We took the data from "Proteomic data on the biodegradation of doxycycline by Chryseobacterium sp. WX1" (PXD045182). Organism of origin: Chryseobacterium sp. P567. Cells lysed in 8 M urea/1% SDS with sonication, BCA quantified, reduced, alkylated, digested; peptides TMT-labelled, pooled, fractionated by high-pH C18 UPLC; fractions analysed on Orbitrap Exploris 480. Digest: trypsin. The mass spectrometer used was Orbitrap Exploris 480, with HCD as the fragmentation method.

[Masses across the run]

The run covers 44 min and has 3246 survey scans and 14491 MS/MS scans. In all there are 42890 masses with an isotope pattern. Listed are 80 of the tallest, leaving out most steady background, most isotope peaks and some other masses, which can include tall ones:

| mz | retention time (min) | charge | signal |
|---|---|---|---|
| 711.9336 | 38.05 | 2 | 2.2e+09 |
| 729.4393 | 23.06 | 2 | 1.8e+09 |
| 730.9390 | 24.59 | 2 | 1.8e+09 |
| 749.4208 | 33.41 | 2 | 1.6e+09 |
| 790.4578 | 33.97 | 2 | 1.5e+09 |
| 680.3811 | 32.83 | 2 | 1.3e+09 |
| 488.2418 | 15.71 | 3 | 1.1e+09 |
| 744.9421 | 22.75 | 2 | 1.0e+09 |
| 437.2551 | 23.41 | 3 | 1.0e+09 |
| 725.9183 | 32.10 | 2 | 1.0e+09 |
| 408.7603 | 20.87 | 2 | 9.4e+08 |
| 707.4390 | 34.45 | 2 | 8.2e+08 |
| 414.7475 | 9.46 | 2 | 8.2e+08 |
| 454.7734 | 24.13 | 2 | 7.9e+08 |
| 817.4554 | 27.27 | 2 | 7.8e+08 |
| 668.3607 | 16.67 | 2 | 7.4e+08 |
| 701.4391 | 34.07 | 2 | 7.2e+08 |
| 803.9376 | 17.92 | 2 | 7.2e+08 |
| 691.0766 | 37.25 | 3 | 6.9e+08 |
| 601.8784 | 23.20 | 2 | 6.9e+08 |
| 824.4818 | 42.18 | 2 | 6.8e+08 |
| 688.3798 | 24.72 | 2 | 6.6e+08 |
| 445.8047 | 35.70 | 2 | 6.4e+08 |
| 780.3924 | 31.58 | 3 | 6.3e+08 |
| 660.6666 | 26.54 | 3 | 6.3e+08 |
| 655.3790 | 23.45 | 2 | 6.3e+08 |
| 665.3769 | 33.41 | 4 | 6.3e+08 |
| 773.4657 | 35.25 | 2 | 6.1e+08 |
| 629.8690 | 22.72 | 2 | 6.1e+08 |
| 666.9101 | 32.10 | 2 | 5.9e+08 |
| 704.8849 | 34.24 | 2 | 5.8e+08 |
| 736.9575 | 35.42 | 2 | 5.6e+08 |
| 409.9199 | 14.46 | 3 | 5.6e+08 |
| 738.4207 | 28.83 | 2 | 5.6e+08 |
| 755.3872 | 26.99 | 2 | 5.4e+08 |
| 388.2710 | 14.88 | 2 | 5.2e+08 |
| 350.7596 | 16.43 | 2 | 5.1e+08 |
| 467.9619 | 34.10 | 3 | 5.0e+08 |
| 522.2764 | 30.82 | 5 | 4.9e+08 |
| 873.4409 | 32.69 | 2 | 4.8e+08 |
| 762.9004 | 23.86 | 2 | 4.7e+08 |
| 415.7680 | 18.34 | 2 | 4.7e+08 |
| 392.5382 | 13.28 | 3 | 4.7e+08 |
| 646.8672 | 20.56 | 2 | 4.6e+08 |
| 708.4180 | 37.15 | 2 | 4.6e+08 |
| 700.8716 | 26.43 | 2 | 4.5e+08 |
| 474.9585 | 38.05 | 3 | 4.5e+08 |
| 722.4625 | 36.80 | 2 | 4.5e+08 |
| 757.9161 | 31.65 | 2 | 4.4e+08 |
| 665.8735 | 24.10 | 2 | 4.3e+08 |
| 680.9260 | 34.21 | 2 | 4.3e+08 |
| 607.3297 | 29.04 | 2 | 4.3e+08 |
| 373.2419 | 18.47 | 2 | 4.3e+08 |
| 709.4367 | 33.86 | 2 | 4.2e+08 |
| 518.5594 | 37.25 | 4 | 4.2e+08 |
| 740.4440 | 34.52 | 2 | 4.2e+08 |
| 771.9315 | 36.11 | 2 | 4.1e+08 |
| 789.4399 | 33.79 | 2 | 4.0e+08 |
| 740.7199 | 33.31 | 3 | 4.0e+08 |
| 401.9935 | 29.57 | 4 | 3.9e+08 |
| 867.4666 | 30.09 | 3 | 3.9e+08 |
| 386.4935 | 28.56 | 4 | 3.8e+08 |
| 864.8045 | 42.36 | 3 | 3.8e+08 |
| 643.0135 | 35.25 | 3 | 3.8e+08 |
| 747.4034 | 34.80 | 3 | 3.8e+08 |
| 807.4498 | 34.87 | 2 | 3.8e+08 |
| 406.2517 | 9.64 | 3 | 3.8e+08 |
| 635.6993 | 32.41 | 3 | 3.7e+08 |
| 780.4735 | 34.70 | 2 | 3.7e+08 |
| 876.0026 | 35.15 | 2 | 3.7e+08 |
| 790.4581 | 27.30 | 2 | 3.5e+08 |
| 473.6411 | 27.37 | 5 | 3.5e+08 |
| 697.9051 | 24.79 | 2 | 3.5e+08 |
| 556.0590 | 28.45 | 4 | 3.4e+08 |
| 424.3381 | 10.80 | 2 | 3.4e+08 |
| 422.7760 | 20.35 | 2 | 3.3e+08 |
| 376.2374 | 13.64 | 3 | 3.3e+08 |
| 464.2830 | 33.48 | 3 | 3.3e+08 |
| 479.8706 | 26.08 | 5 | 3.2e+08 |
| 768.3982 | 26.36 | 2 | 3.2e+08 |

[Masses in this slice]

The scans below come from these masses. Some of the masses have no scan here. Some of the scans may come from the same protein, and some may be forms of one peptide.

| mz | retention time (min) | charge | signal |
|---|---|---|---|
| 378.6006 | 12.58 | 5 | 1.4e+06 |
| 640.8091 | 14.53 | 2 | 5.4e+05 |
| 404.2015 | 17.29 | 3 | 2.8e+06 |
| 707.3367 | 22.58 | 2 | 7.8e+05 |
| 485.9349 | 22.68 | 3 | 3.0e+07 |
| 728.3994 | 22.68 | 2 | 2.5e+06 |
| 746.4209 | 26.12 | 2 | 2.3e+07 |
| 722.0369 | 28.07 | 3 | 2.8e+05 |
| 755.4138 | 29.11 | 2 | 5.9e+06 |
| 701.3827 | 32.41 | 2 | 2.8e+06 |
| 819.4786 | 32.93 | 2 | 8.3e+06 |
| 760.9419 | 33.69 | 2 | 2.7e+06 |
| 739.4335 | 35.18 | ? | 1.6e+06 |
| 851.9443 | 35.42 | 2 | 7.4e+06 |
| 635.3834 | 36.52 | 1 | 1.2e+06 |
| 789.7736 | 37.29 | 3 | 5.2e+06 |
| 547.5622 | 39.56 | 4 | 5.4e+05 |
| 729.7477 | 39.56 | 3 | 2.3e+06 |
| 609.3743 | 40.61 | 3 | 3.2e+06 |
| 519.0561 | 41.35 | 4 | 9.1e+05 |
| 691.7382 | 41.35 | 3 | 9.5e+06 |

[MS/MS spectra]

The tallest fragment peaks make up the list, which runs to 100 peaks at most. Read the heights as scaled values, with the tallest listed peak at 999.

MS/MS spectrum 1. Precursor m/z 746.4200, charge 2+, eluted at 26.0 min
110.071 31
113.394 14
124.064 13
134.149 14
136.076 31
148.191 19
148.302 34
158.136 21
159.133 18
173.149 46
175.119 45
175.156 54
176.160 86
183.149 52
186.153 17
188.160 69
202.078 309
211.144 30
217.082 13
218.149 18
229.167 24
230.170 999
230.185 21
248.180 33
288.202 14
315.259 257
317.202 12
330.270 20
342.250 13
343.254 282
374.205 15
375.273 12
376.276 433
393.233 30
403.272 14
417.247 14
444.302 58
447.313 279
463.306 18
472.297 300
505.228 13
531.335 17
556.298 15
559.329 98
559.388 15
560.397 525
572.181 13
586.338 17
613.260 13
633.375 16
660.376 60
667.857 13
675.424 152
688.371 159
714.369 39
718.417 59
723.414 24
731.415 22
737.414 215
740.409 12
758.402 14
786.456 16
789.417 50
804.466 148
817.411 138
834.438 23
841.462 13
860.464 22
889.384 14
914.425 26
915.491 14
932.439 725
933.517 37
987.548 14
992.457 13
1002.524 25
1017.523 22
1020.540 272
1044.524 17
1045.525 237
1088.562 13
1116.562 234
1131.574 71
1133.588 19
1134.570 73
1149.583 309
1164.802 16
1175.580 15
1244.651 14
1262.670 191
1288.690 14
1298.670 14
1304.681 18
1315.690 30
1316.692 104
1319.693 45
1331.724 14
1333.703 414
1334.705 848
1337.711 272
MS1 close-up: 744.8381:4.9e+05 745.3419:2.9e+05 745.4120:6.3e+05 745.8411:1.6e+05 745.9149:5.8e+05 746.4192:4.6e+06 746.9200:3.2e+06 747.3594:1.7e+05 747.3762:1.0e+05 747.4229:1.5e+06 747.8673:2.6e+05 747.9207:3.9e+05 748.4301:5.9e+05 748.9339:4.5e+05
Interpreted peaks: [(217.082, "int ES"), (230.170, "tag ion"), (315.259, "a1"), (343.254, "b1"), (376.276, "y1"), (444.302, "a2"), (447.313, "y2"), (472.297, "b2"), (531.335, "a3"), (559.329, "b3"), (560.397, "y3"), (660.376, "a4"), (675.424, "y4"), (688.371, "b4"), (737.414, "prec-18^2+"), (786.456, "y5-18"), (789.417, "a5"), (804.466, "y5"), (817.411, "b5"), (914.425, "b6-18"), (915.491, "y6-18"), (932.439, "b6"), (933.517, "y6"), (1002.524, "y7-18"), (1017.523, "a7"), (1020.540, "y7"), (1045.525, "b7"), (1088.562, "a8"), (1116.562, "b8"), (1131.574, "y8-18"), (1149.583, "y8")]
Possible identities: {"[TMT6plex]-IESEEDLAK[TMT6plex]": "99%"}

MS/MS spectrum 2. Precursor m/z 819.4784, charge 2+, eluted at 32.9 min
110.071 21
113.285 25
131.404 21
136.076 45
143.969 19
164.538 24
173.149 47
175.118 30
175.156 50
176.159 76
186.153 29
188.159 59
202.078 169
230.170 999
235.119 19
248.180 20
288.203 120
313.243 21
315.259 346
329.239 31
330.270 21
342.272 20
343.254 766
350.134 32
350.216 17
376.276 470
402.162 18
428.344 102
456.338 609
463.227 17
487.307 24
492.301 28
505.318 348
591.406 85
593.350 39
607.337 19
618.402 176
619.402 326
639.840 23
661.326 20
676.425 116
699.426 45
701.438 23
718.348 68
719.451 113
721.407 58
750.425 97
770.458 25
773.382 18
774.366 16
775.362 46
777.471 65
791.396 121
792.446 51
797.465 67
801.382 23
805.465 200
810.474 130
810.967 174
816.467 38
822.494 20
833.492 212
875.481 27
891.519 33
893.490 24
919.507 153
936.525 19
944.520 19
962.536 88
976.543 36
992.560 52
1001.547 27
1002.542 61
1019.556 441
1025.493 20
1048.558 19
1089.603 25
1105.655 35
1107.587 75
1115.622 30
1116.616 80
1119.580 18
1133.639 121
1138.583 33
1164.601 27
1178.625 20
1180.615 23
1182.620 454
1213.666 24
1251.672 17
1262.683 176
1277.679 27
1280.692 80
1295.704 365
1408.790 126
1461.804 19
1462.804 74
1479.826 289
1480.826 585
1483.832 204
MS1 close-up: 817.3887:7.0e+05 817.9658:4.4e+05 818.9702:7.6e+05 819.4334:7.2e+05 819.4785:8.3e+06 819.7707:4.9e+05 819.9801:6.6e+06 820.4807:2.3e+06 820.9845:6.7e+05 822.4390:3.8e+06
Interpreted peaks: [(136.076, "imm. Y"), (230.170, "tag ion"), (315.259, "a1"), (343.254, "b1"), (350.134, "int YGE"), (376.276, "y1"), (402.162, "int GENT"), (428.344, "a2"), (456.338, "b2"), (487.307, "y2-18"), (505.318, "y2"), (591.406, "a3"), (618.402, "y3"), (619.402, "b3"), (639.840, "y9-17^2+"), (676.425, "b4"), (701.438, "y4-18"), (719.451, "y4"), (777.471, "a5"), (805.465, "b5"), (810.474, "prec-18^2+"), (810.967, "prec-17^2+"), (816.467, "y5-17"), (833.492, "y5"), (891.519, "a6"), (919.507, "b6"), (944.520, "y6-18"), (962.536, "y6"), (1001.547, "y7-18"), (1002.542, "b7-18"), (1019.556, "y7"), (1115.622, "b8-18"), (1116.616, "b8-17"), (1133.639, "b8"), (1164.601, "y8-18"), (1182.620, "y8"), (1262.683, "b9"), (1295.704, "y9")]
Possible identities: {"[TMT6plex]-LLYGENTIEK[TMT6plex]": "99%"}

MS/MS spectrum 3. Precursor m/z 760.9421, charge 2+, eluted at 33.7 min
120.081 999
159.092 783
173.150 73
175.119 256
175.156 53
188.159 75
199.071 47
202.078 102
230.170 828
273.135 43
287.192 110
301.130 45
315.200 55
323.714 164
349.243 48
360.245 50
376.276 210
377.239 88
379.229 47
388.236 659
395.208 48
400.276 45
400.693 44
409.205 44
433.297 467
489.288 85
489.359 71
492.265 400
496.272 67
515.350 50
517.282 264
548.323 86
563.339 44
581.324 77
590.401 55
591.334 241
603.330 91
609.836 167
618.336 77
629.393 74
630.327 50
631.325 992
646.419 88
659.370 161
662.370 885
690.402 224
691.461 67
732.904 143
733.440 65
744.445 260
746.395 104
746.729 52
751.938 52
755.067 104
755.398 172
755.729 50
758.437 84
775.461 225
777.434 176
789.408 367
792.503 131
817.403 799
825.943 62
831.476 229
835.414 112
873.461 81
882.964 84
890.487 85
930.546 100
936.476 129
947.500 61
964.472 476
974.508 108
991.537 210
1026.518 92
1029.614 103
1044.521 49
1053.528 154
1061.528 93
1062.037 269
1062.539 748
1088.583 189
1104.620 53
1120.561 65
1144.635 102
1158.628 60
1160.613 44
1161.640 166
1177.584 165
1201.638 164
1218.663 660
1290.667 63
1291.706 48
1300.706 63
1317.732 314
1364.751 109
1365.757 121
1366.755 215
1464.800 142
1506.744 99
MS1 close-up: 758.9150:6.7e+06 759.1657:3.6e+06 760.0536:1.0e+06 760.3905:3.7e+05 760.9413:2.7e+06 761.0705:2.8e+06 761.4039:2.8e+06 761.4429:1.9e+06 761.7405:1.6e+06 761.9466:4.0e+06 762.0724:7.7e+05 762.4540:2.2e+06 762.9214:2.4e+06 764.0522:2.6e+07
Interpreted peaks: [(120.081, "imm. F"), (230.170, "tag ion"), (349.243, "a1"), (376.276, "y1"), (377.239, "b1"), (433.297, "y2"), (492.265, "b2"), (548.323, "y3"), (563.339, "a3"), (591.334, "b3"), (690.402, "b4"), (744.445, "y5"), (751.938, "prec-18^2+"), (777.434, "b5"), (831.476, "y6"), (930.546, "y7"), (1029.614, "y8"), (1088.583, "b8"), (1144.635, "y9")]
Possible identities: {"[TMT6plex]-FDVVSPVDGK[TMT6plex]": "99%"}

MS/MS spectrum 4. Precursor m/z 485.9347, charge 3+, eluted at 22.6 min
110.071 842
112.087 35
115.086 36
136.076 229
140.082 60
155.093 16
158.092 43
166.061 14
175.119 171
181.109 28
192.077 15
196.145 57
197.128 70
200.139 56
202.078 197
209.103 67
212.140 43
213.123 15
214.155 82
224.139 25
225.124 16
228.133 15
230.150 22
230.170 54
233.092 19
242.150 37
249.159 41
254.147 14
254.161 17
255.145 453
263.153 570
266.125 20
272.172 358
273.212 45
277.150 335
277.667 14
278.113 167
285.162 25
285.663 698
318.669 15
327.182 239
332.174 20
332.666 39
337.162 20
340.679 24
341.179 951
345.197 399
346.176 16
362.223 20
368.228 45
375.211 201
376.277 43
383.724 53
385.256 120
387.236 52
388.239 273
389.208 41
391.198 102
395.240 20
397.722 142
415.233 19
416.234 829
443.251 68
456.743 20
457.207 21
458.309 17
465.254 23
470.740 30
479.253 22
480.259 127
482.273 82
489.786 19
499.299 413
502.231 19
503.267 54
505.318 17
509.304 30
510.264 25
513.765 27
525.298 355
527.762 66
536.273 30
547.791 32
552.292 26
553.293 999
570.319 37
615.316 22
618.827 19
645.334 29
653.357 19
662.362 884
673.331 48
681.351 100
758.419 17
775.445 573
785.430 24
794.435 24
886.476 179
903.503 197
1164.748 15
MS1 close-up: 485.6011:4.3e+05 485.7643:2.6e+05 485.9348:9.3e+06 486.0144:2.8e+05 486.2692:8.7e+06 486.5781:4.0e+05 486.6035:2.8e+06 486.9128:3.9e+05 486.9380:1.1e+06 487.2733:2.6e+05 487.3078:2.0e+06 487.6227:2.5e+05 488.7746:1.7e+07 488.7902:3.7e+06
Interpreted peaks: [(110.071, "imm. H"), (112.087, "imm. R-17"), (136.076, "imm. Y"), (158.092, "y1-17"), (175.119, "y1"), (181.109, "int AH-28"), (200.139, "int NI-28"), (209.103, "int AH"), (214.155, "int QL-28"), (228.133, "int NI"), (230.170, "tag ion"), (242.150, "int QL"), (254.161, "y2-18"), (255.145, "y2-17"), (266.125, "int HQ"), (272.172, "y2"), (277.150, "b3^2+"), (278.113, "int YN"), (332.174, "b4-18^2+"), (332.666, "b4-17^2+"), (337.162, "int AHQ"), (341.179, "b4^2+"), (345.197, "b1"), (368.228, "y3-17"), (385.256, "y3"), (388.239, "a2"), (389.208, "b5-17^2+"), (391.198, "int LYN"), (397.722, "b5^2+"), (416.234, "b2"), (470.740, "b6-17^2+"), (479.253, "b6^2+"), (480.259, "prec-17^3+"), (482.273, "y4-17"), (499.299, "y4"), (525.298, "a3"), (527.762, "b7-17^2+"), (536.273, "b7^2+"), (547.791, "y9-17^2+"), (553.293, "b3"), (645.334, "y5-17"), (653.357, "a4"), (662.362, "y5"), (681.351, "b4"), (758.419, "y6-17"), (775.445, "y6"), (794.435, "b5"), (886.476, "y7-17"), (903.503, "y7")]
Possible identities: {"[TMT6plex]-DAHQLYNIPR": "99%"}

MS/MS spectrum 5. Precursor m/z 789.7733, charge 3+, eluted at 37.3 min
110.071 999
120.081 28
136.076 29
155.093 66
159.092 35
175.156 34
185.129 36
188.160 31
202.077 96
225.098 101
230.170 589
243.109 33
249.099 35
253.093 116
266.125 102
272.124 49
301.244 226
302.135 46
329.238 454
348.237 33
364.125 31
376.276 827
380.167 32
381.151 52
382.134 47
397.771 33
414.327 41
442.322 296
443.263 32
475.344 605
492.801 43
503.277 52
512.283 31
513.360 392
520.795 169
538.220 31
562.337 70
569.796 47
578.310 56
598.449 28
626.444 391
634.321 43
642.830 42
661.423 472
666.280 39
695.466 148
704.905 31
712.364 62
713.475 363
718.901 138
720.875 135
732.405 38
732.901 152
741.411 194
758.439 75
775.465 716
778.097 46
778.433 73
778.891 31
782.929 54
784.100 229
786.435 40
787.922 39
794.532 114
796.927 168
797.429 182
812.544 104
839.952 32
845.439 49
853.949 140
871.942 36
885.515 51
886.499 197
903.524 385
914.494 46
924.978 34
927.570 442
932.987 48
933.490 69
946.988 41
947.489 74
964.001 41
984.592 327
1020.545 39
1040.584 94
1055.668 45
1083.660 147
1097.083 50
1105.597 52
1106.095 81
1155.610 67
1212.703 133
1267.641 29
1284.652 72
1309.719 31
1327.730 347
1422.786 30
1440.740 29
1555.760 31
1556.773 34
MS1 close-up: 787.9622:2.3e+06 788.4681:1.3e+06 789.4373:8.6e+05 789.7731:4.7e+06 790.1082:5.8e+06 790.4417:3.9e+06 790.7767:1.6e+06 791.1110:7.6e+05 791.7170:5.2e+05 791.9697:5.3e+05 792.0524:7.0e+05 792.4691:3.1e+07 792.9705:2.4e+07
Interpreted peaks: [(110.071, "imm. H"), (159.092, "imm. W"), (185.129, "int IA"), (225.098, "int DH-28"), (230.170, "tag ion"), (243.109, "int QN"), (253.093, "int DH"), (266.125, "int HQ"), (272.124, "int VDG"), (301.244, "a1"), (302.135, "int SVD"), (329.238, "b1"), (364.125, "int EDH-18"), (376.276, "y1"), (380.167, "int HQN"), (381.151, "int DHQ"), (382.134, "int EDH"), (414.327, "a2"), (442.322, "b2"), (475.344, "y2"), (512.283, "y6-17^2+"), (513.360, "b3"), (520.795, "y6^2+"), (569.796, "y7-17^2+"), (578.310, "y7^2+"), (598.449, "a4"), (626.444, "b4"), (634.321, "y8-17^2+"), (642.830, "y8^2+"), (661.423, "y3"), (695.466, "b5-18"), (712.364, "y10-17^2+"), (713.475, "b5"), (720.875, "y10^2+"), (732.901, "b12^2+"), (758.439, "y4-17"), (775.465, "y4"), (784.100, "prec-17^3+"), (787.922, "b13-18^2+"), (794.532, "b6-18"), (796.927, "b13^2+"), (797.429, "b13^2+ isotope"), (812.544, "b6"), (845.439, "b14-17^2+"), (853.949, "b14^2+"), (886.499, "y5-17"), (903.524, "y5"), (927.570, "b7"), (946.988, "b15^2+"), (947.489, "b15^2+ isotope"), (984.592, "b8"), (1040.584, "y6"), (1055.668, "a9"), (1083.660, "b9"), (1155.610, "y7"), (1212.703, "b10"), (1284.652, "y8"), (1309.719, "b11-18"), (1327.730, "b11"), (1440.740, "y10"), (1555.760, "y11"), (1556.773, "y11 isotope")]
Possible identities: {"[TMT6plex]-VIALSVDGVEDHQNWVK[TMT6plex]": "99%"}

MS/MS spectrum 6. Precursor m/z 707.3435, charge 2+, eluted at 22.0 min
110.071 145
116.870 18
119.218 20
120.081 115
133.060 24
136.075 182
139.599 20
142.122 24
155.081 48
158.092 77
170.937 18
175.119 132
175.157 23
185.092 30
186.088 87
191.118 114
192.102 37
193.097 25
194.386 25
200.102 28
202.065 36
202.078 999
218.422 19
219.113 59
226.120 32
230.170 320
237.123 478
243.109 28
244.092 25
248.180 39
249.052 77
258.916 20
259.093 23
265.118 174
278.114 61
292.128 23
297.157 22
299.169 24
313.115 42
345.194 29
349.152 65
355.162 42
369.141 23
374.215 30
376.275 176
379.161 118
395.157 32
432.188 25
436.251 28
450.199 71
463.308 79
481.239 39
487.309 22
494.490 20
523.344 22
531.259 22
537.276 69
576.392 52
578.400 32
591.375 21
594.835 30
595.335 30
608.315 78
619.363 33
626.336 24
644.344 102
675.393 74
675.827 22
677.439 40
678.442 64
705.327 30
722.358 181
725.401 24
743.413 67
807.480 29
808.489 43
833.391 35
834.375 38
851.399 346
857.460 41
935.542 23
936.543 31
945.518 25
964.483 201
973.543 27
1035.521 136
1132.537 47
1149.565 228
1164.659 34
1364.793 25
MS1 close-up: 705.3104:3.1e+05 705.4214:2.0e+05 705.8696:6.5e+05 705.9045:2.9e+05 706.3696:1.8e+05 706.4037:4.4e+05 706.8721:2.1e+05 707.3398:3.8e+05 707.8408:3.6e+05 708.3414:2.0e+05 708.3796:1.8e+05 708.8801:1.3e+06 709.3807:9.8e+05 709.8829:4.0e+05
Interpreted peaks: [(136.075, "imm. Y"), (158.092, "y1-17"), (175.119, "y1"), (237.123, "a2"), (265.118, "b2"), (299.169, "int NAI"), (349.152, "int YNA"), (374.215, "y3"), (379.161, "b3"), (432.188, "b4-18"), (450.199, "b4"), (537.276, "y4"), (608.315, "y5"), (705.327, "y6-17"), (722.358, "y6"), (833.391, "y7-18"), (834.375, "y7-17"), (851.399, "y7"), (964.483, "y8"), (1035.521, "y9"), (1132.537, "y10-17"), (1149.565, "y10")]
Possible identities: {"TYNAIENAYQAR": "99%"}

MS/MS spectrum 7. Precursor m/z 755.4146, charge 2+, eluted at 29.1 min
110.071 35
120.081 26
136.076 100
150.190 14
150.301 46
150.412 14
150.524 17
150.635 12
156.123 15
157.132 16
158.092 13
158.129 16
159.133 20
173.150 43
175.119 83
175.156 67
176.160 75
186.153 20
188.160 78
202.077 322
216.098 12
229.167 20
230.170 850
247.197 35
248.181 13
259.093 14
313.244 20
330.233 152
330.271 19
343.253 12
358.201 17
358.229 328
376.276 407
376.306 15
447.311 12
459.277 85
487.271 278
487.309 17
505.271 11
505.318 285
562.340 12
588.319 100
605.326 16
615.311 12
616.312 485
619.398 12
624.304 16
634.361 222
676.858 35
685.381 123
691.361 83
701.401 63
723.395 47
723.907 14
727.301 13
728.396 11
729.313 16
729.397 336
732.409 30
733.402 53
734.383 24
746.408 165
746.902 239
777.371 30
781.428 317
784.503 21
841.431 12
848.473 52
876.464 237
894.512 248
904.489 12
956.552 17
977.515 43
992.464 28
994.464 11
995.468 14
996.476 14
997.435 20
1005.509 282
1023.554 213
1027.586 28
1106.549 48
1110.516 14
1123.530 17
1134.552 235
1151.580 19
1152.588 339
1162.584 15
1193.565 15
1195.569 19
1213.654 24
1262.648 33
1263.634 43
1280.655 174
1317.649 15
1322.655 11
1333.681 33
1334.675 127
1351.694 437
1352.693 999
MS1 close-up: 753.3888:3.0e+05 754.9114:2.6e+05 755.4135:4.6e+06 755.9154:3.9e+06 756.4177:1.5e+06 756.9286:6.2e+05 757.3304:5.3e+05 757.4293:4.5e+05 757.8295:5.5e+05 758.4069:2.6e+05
Interpreted peaks: [(120.081, "imm. F"), (230.170, "tag ion"), (259.093, "int EE"), (330.233, "a1"), (358.229, "b1"), (376.276, "y1"), (459.277, "a2"), (487.271, "b2"), (487.309, "y2-18"), (505.318, "y2"), (588.319, "a3"), (616.312, "b3"), (634.361, "y3"), (701.401, "a4"), (729.397, "b4"), (746.408, "prec-18^2+"), (746.902, "prec-17^2+"), (781.428, "y4"), (848.473, "a5"), (876.464, "b5"), (894.512, "y5"), (977.515, "a6"), (1005.509, "b6"), (1023.554, "y6"), (1106.549, "a7"), (1134.552, "b7"), (1152.588, "y7")]
Possible identities: {"[TMT6plex]-QEELFEEK[TMT6plex]": "99%"}

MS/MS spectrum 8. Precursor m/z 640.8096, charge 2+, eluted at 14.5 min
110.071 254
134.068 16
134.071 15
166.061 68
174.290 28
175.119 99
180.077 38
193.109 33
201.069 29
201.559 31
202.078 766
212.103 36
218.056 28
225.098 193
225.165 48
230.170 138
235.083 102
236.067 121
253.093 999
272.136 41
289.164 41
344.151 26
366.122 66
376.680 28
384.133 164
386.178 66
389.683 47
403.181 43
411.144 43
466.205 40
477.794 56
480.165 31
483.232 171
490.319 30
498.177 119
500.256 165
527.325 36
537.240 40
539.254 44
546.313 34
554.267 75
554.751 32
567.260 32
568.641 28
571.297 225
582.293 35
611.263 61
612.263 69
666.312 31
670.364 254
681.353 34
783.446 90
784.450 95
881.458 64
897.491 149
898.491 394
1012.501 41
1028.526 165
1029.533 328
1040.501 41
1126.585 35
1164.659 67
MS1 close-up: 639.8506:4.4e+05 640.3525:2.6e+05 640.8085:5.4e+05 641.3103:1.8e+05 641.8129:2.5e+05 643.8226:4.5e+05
Interpreted peaks: [(110.071, "imm. H"), (175.119, "y1"), (212.103, "int PN"), (225.098, "a2"), (235.083, "b2-18"), (253.093, "b2"), (272.136, "y2-17"), (289.164, "y2"), (366.122, "b3-18"), (384.133, "b3"), (386.178, "y3-17"), (480.165, "b4-18"), (483.232, "y4-17"), (498.177, "b4"), (500.256, "y4"), (554.267, "y5-17"), (571.297, "y5"), (611.263, "b5"), (670.364, "y6"), (783.446, "y7"), (897.491, "y8"), (1028.526, "y9")]
Possible identities: {"DHMNLVAPNNR": "99%"}

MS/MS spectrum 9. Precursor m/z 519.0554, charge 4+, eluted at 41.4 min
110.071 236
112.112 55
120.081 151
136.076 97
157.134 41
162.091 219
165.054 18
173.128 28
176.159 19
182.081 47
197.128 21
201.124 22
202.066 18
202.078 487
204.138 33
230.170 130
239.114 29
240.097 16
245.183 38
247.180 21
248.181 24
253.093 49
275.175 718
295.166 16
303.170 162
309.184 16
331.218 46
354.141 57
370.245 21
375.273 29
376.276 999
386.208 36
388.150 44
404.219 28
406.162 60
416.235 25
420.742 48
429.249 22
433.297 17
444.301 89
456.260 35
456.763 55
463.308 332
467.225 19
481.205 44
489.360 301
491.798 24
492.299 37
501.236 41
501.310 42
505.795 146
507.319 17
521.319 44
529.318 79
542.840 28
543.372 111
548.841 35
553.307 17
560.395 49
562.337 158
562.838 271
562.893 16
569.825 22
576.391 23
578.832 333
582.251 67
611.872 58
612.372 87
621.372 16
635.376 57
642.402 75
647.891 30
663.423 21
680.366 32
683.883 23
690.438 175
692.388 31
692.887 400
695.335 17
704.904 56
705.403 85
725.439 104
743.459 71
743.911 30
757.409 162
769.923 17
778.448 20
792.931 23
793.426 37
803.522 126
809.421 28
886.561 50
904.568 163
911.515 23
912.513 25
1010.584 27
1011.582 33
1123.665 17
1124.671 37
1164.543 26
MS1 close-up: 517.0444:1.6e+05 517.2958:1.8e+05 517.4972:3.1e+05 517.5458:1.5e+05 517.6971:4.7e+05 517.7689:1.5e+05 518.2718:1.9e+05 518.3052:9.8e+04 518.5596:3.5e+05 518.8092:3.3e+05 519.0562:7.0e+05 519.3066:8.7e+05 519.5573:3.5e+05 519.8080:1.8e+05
Interpreted peaks: [(110.071, "imm. H"), (120.081, "imm. F"), (230.170, "tag ion"), (239.114, "int TH"), (245.183, "y2^2+"), (253.093, "int HD"), (331.218, "b1"), (354.141, "int THD"), (376.276, "y1"), (444.301, "b2"), (467.225, "int ITHD"), (481.205, "int HDLD"), (489.360, "y2"), (521.319, "b7^2+"), (543.372, "b3"), (560.395, "y3"), (569.825, "b8-18^2+"), (578.832, "b8^2+"), (635.376, "b9^2+"), (683.883, "b10-18^2+"), (690.438, "b4"), (692.388, "y10^2+"), (692.887, "b10^2+"), (757.409, "b11^2+"), (792.931, "b12^2+"), (793.426, "b12^2+ isotope"), (803.522, "b5"), (886.561, "b6-18"), (904.568, "b6")]
Possible identities: {"[TMT6plex]-TIVFITHDLDEAIK[TMT6plex]": "99%"}

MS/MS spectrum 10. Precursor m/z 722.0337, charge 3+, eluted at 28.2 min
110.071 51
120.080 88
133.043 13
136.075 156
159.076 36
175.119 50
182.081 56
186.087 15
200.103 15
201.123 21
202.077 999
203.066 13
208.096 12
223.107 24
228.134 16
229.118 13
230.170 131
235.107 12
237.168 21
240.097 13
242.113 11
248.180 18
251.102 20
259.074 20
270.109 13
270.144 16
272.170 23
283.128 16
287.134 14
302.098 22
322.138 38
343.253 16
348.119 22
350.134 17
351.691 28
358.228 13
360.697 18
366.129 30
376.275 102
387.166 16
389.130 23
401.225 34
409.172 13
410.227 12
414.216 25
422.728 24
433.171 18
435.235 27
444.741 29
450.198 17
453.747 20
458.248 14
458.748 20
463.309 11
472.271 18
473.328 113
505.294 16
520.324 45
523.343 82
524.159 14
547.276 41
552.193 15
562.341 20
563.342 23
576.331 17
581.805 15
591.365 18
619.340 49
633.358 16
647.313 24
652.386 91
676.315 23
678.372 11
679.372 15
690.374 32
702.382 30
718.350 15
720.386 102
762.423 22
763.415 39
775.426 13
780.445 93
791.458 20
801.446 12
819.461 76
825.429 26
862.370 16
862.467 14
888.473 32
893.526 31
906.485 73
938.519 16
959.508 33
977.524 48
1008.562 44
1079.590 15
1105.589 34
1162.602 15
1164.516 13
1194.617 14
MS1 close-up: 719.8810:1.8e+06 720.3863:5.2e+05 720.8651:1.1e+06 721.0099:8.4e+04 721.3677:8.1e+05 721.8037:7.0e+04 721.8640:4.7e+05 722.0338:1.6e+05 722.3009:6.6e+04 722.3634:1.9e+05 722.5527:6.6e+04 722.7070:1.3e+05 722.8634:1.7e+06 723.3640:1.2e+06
Interpreted peaks: [(120.080, "imm. F"), (136.075, "imm. Y"), (175.119, "y1"), (230.170, "tag ion"), (272.170, "y2"), (435.235, "y3"), (505.294, "b3"), (619.340, "b4"), (647.313, "y5"), (702.382, "b5-18"), (718.350, "y6"), (720.386, "b5")]
Possible identities: {"[TMT6plex]-GFANTTPIAN[Deamidated]QTAPDYPR": "45%", "[TMT6plex]-GFANTTPIANQ[Deamidated]TAPDYPR": "15%", "none of these": "40%"}

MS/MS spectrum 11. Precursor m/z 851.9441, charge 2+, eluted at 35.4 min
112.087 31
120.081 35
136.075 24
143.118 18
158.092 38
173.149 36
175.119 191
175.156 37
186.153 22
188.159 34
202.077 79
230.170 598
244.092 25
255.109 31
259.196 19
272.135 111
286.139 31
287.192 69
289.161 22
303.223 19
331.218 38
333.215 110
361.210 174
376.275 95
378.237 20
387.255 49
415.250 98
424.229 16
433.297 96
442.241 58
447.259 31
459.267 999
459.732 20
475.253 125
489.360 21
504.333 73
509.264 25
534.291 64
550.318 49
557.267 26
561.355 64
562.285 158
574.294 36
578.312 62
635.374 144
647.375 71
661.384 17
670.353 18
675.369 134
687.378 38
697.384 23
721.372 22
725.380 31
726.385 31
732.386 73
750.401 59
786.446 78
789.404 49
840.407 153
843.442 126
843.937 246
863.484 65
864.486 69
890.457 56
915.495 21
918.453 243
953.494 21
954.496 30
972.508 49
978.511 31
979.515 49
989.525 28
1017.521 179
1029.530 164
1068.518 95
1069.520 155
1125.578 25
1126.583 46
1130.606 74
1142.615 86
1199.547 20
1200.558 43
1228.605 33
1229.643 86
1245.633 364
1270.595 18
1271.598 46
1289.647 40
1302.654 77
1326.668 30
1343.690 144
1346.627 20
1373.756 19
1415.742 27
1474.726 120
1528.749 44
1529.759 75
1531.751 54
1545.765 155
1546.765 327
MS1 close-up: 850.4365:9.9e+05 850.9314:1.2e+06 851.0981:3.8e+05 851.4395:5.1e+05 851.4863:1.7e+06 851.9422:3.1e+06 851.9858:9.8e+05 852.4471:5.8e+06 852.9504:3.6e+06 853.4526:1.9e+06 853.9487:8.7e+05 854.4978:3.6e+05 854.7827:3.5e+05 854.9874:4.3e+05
Interpreted peaks: [(120.081, "imm. F"), (136.075, "imm. Y"), (230.170, "tag ion"), (259.196, "a1"), (287.192, "b1"), (376.275, "y1"), (387.255, "a2"), (415.250, "b2"), (433.297, "y2"), (504.333, "y3"), (550.318, "a3"), (578.312, "b3"), (635.374, "y4"), (697.384, "a4"), (725.380, "b4"), (732.386, "y5-18"), (750.401, "y5"), (840.407, "b5"), (863.484, "y6"), (864.486, "y6 isotope"), (953.494, "b6"), (978.511, "y7"), (1068.518, "b7"), (1125.578, "y8"), (1199.547, "b8"), (1270.595, "b9")]
Possible identities: {"[TMT6plex]-GQYFDIDMAGK[TMT6plex]": "99%"}

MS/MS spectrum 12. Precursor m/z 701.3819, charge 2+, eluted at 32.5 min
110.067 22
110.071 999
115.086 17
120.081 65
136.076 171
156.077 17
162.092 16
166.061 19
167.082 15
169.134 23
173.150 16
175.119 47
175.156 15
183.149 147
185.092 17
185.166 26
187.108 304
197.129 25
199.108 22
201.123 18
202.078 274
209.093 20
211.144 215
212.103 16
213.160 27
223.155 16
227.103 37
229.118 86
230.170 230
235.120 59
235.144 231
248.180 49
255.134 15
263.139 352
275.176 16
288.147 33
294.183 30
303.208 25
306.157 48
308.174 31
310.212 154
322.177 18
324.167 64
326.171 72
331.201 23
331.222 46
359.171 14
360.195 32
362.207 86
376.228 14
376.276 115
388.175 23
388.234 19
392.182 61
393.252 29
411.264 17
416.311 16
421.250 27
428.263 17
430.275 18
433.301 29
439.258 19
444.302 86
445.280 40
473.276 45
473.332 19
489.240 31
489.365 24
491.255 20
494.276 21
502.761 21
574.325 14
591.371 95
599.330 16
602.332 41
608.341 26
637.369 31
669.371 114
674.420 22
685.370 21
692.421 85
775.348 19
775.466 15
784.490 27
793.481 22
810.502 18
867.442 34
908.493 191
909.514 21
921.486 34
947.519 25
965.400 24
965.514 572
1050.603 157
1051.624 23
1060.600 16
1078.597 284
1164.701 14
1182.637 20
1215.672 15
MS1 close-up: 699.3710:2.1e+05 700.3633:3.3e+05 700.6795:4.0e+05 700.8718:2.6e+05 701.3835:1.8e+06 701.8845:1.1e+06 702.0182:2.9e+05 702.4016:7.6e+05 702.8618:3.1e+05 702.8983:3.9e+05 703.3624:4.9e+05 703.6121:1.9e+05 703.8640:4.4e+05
Interpreted peaks: [(110.071, "imm. H"), (120.081, "imm. F"), (187.108, "y2"), (230.170, "tag ion"), (235.120, "int HP"), (306.157, "y3-18"), (308.174, "int GIH"), (324.167, "y3"), (331.222, "b1"), (362.207, "int IFT"), (416.311, "a2"), (444.302, "b2"), (494.276, "y5"), (591.371, "b3"), (599.330, "b9-18^2+"), (608.341, "b9^2+"), (674.420, "b4-18"), (692.421, "b4"), (775.466, "b5-18"), (793.481, "b5"), (908.493, "b6"), (947.519, "b7-18"), (965.514, "b7"), (1050.603, "a8"), (1060.600, "b8-18"), (1078.597, "b8"), (1215.672, "b9")]
Possible identities: {"[TMT6plex]-TIFTTDGIHPA": "99%"}

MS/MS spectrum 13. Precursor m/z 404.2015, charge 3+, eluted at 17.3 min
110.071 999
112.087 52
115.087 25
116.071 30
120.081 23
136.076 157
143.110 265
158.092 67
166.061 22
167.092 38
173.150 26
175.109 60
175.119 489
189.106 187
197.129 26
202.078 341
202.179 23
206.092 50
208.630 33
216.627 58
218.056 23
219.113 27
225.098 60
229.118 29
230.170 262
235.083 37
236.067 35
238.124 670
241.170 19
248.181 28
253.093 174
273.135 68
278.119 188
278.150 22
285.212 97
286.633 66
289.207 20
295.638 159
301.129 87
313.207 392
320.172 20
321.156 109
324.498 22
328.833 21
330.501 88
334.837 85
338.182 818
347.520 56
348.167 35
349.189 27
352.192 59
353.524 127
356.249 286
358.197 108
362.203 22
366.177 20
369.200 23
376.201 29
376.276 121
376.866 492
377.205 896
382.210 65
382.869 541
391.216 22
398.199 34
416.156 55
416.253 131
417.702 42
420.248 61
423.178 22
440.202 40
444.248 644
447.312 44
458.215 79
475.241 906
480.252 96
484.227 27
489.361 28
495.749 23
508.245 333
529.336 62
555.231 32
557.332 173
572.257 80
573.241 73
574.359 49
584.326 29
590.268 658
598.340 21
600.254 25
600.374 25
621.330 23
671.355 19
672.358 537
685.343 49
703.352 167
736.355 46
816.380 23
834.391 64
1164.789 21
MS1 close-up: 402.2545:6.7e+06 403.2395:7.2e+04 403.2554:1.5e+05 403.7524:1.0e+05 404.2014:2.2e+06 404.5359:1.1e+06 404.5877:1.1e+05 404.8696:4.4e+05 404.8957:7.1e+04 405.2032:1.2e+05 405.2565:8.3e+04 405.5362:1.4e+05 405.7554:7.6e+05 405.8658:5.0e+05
Interpreted peaks: [(110.071, "imm. H"), (112.087, "imm. R-17"), (136.076, "imm. Y"), (158.092, "y1-17"), (175.119, "y1"), (225.098, "int DH-28"), (229.118, "int LD"), (230.170, "tag ion"), (238.124, "y3^2+"), (253.093, "int DH"), (273.135, "int HY-28"), (286.633, "y4-18^2+"), (295.638, "y4^2+"), (301.129, "int HY"), (320.172, "y2-18"), (321.156, "y2-17"), (338.182, "y2"), (366.177, "int LDH"), (377.205, "b1"), (382.869, "prec-64^3+"), (398.199, "prec-18^3+"), (416.156, "int DHY"), (417.702, "y6^2+"), (444.248, "b2-64"), (458.215, "y3-17"), (475.241, "y3"), (480.252, "a2"), (508.245, "b2"), (557.332, "b3-64"), (572.257, "y4-18"), (573.241, "y4-17"), (590.268, "y4"), (621.330, "b3"), (672.358, "b4-64"), (685.343, "y5-18"), (703.352, "y5"), (736.355, "b4"), (816.380, "y6-18"), (834.391, "y6")]
Possible identities: {"[TMT6plex]-M[Oxidation]MLDHYR": "99%"}

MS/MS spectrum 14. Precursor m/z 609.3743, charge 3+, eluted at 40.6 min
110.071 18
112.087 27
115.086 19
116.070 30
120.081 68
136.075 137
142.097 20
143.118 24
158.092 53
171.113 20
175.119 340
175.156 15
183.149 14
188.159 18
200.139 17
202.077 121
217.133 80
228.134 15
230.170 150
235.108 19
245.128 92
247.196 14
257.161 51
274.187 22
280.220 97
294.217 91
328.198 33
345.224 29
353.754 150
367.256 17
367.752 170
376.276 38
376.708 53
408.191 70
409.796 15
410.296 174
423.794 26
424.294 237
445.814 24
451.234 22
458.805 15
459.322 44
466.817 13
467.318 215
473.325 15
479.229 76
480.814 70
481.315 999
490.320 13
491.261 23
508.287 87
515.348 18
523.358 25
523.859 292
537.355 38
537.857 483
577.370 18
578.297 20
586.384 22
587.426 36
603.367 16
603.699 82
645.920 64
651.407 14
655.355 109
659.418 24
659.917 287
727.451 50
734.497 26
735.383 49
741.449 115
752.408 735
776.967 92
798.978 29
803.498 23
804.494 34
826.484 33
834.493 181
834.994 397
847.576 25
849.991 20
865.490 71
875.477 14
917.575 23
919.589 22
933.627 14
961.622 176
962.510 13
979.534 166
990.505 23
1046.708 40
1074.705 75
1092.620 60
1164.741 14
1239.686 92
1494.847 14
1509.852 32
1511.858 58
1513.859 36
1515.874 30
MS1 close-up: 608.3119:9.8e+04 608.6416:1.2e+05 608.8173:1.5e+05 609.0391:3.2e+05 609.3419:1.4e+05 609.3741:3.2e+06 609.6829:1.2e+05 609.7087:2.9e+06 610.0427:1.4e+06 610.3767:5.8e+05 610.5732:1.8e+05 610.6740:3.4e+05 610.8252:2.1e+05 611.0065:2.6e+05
Interpreted peaks: [(112.087, "imm. R-17"), (120.081, "imm. F"), (136.075, "imm. Y"), (143.118, "int AV-28"), (158.092, "y1-17"), (171.113, "int AV"), (175.119, "y1"), (200.139, "int LN-28"), (217.133, "int PF-28"), (228.134, "int LN"), (230.170, "tag ion"), (235.108, "int YA"), (245.128, "int PF"), (257.161, "y2-17"), (274.187, "y2"), (294.217, "b1^2+"), (328.198, "y3-17"), (345.224, "y3"), (367.752, "b2^2+"), (376.708, "y6^2+"), (408.191, "int PFY"), (424.294, "b3^2+"), (479.229, "int PFYA"), (481.315, "b4^2+"), (491.261, "y4-17"), (508.287, "y4"), (537.857, "b5^2+"), (578.297, "int PFYAV"), (586.384, "b6^2+"), (587.426, "b1"), (603.367, "prec-18^3+"), (603.699, "prec-17^3+"), (651.407, "b7-17^2+"), (655.355, "y5"), (659.917, "b7^2+"), (734.497, "b2"), (735.383, "y6-17"), (741.449, "b8^2+"), (752.408, "y6"), (776.967, "b9^2+"), (847.576, "b3"), (865.490, "y7"), (933.627, "a4"), (961.622, "b4"), (962.510, "y8-17"), (979.534, "y8"), (1046.708, "a5"), (1074.705, "b5"), (1092.620, "y9"), (1239.686, "y10")]
Possible identities: {"[TMT6plex]-K[TMT6plex]FLNIPFYAVR": "99%"}

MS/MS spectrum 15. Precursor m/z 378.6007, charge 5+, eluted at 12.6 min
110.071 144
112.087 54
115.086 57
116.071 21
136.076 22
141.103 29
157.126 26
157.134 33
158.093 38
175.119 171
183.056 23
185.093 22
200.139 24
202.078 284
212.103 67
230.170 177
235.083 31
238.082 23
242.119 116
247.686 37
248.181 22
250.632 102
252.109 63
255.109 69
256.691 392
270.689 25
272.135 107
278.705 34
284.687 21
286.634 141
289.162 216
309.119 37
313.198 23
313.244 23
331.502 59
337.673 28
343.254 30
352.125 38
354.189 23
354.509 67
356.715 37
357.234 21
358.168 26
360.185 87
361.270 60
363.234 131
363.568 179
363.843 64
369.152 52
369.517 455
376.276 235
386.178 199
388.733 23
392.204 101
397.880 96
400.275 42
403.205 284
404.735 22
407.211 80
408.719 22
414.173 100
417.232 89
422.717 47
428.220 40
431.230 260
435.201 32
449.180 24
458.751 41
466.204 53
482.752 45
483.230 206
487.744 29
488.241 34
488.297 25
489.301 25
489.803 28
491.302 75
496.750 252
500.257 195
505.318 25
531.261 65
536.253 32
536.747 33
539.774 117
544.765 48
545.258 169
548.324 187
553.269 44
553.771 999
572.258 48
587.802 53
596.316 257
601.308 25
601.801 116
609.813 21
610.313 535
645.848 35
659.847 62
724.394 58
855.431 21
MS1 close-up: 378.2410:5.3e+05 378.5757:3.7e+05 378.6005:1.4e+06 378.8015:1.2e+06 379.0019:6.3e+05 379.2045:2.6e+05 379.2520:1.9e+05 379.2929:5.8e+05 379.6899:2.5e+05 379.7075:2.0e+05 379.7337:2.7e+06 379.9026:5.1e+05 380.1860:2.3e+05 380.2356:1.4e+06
Against scan 8, the neutral mass is about 608.36 Da heavier. Shared peaks include scan 8's y1, y2 and y4.
Interpreted peaks: [(110.071, "imm. H"), (112.087, "imm. R-17"), (158.093, "y1-17"), (175.119, "y1"), (212.103, "int PN"), (230.170, "tag ion"), (235.083, "b2-17"), (242.119, "y4-17^2+"), (250.632, "y4^2+"), (252.109, "b2"), (272.135, "y2-17"), (289.162, "y2"), (331.502, "b6^3+"), (354.189, "b4-17^2+"), (369.517, "b7^3+"), (386.178, "y3-17"), (403.205, "y3"), (407.211, "b8^3+"), (422.717, "b5-17^2+"), (431.230, "b5^2+"), (483.230, "y4-17"), (487.744, "b6-18^2+"), (488.241, "b6-17^2+"), (496.750, "b6^2+"), (500.257, "y4"), (544.765, "b7-18^2+"), (545.258, "b7-17^2+"), (553.771, "b7^2+"), (601.308, "b8-18^2+"), (601.801, "b8-17^2+"), (610.313, "b8^2+"), (659.847, "b9^2+"), (724.394, "b4")]
Possible identities: {"NHK[TMT6plex]DHMNLVAPNNR": "99%"}

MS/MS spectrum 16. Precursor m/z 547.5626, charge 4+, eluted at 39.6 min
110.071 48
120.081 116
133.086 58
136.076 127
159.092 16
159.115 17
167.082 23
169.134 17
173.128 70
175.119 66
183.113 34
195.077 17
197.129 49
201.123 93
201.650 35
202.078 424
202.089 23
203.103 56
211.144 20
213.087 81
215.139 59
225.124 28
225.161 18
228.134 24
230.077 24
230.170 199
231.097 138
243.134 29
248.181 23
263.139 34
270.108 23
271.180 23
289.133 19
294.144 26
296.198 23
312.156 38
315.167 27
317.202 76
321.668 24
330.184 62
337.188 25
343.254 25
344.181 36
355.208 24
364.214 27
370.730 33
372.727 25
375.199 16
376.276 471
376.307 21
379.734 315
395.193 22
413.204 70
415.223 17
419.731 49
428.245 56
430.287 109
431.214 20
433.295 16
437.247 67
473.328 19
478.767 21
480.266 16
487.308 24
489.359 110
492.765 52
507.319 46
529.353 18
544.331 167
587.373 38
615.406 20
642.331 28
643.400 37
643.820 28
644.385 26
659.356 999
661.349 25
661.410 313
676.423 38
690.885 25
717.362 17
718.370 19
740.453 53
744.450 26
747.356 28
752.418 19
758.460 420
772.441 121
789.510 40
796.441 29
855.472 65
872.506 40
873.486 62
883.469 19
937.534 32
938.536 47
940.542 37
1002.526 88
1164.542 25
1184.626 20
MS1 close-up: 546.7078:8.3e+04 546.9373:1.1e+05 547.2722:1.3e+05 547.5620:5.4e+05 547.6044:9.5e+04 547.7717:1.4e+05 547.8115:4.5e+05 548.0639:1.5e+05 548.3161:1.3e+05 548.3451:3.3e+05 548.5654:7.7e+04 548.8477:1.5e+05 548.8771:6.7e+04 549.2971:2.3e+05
Interpreted peaks: [(173.128, "int IS-28"), (183.113, "int IS-18"), (197.129, "int IT-18"), (201.123, "int IS"), (203.103, "int TE-28"), (213.087, "int PN[Deamidated]"), (215.139, "int IT"), (225.124, "int EI-18"), (228.134, "int LN"), (230.077, "int ND"), (230.170, "tag ion"), (231.097, "int TE"), (243.134, "int EI"), (270.108, "int PN[Deamidated]G"), (315.167, "int SLN"), (317.202, "b1"), (344.181, "int ITE"), (376.276, "y1"), (379.734, "y5^2+"), (428.245, "y6-17^2+"), (430.287, "b2"), (431.214, "int TEIS"), (489.359, "y2"), (529.353, "y3-17"), (544.331, "b3"), (642.331, "b4-17"), (643.400, "y4-18"), (644.385, "y4-17"), (659.356, "b4"), (661.410, "y4"), (744.450, "a5"), (758.460, "y5"), (772.441, "b5"), (855.472, "b6-18"), (872.506, "y6"), (873.486, "b6"), (1002.526, "b7"), (1184.626, "b9-18")]
Possible identities: {"[TMT6plex]-SLNDITEISLNPN[Deamidated]GLK[TMT6plex]": "95%"}

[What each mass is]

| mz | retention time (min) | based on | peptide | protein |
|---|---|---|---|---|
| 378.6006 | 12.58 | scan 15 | NHK[TMT6plex]DHMNLVAPNNR | succinate dehydrogenase (A0A411DI48) |
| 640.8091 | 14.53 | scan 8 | DHMNLVAPNNR | succinate dehydrogenase (A0A411DI48) |
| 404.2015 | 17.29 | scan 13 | [TMT6plex]-M[Oxidation]MLDHYR | Aldehyde dehydrogenase (A0A411DJ84) |
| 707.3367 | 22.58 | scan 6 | TYNAIENAYQAR | RNA ligase (ATP) (A0A411DPP0) |
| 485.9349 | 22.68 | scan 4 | [TMT6plex]-DAHQLYNIPR | Aldehyde dehydrogenase (A0A411DJ84) |
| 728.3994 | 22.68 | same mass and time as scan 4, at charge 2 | [TMT6plex]-DAHQLYNIPR | Aldehyde dehydrogenase (A0A411DJ84) |
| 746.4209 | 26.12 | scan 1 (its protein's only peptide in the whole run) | [TMT6plex]-IESEEDLAK[TMT6plex] | ytxJ (rests on one peptide) |
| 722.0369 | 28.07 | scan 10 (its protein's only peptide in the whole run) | [TMT6plex]-GFANTTPIAN[Deamidated]QTAPDYPR (only a guess) | T9SS C-terminal target domain-containing protein (A0A411DTV6), if the peptide is right (rests on one peptide) |
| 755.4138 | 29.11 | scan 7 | [TMT6plex]-QEELFEEK[TMT6plex] | DNA polymerase III subunit alpha (A0A411DLM8) |
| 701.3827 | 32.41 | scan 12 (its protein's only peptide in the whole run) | [TMT6plex]-TIFTTDGIHPA | Peptidase M14 (A0A411DIB6) (rests on one peptide) |
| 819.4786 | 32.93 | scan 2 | [TMT6plex]-LLYGENTIEK[TMT6plex] | Translocation/assembly module TamB (A0A411DKE7) |
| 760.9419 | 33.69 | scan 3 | [TMT6plex]-FDVVSPVDGK[TMT6plex] | Aldehyde dehydrogenase (A0A411DJ84) |
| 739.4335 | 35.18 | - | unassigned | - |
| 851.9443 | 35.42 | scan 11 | [TMT6plex]-GQYFDIDMAGK[TMT6plex] | DNA polymerase III subunit alpha (A0A411DLM8) |
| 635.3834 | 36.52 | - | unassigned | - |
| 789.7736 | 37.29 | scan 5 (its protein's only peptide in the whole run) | [TMT6plex]-VIALSVDGVEDHQNWVK[TMT6plex] | Alkyl hydroperoxide reductase C (A0AAD0YWS0) (rests on one peptide) |
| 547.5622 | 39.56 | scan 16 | [TMT6plex]-SLNDITEISLNPN[Deamidated]GLK[TMT6plex] | Translocation/assembly module TamB (A0A411DKE7) |
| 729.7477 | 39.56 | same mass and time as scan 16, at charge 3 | [TMT6plex]-SLNDITEISLNPN[Deamidated]GLK[TMT6plex] | Translocation/assembly module TamB (A0A411DKE7) |
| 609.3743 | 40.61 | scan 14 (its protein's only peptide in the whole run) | [TMT6plex]-K[TMT6plex]FLNIPFYAVR | Quinol:cytochrome C oxidoreductase (A0A0N0ZW14) (rests on one peptide) |
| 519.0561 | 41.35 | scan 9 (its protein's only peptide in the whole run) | [TMT6plex]-TIVFITHDLDEAIK[TMT6plex] | Glycine betaine/L-proline ABC transporter ATP-binding protein (A0A4U8VTH5) (rests on one peptide) |
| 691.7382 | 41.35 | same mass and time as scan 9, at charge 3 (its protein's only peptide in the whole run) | [TMT6plex]-TIVFITHDLDEAIK[TMT6plex] | Glycine betaine/L-proline ABC transporter ATP-binding protein (A0A4U8VTH5) (rests on one peptide) |

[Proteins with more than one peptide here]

- Scans 2 and 16: 2 peptides of Translocation/assembly module TamB (EU348_06300, A0A411DKE7, Chryseobacterium indologenes). These scans cover residues 868-877 and 942-957 of its 1675 residues.
- Scans 3, 4 and 13: 3 peptides of Aldehyde dehydrogenase (EU348_04185, A0A411DJ84, Chryseobacterium indologenes). These scans cover residues 39-48, 441-450 and 486-492 of its 509 residues.
- Scans 7 and 11: 2 peptides of DNA polymerase III subunit alpha (EU348_08410, A0A411DLM8, Chryseobacterium indologenes). These scans cover residues 1192-1202 and 1365-1372 of its 1555 residues.
- Scans 8 and 15: 2 peptides of succinate dehydrogenase (EU348_02085, A0A411DI48, Chryseobacterium indologenes). These scans cover residues 19-32 of its 670 residues.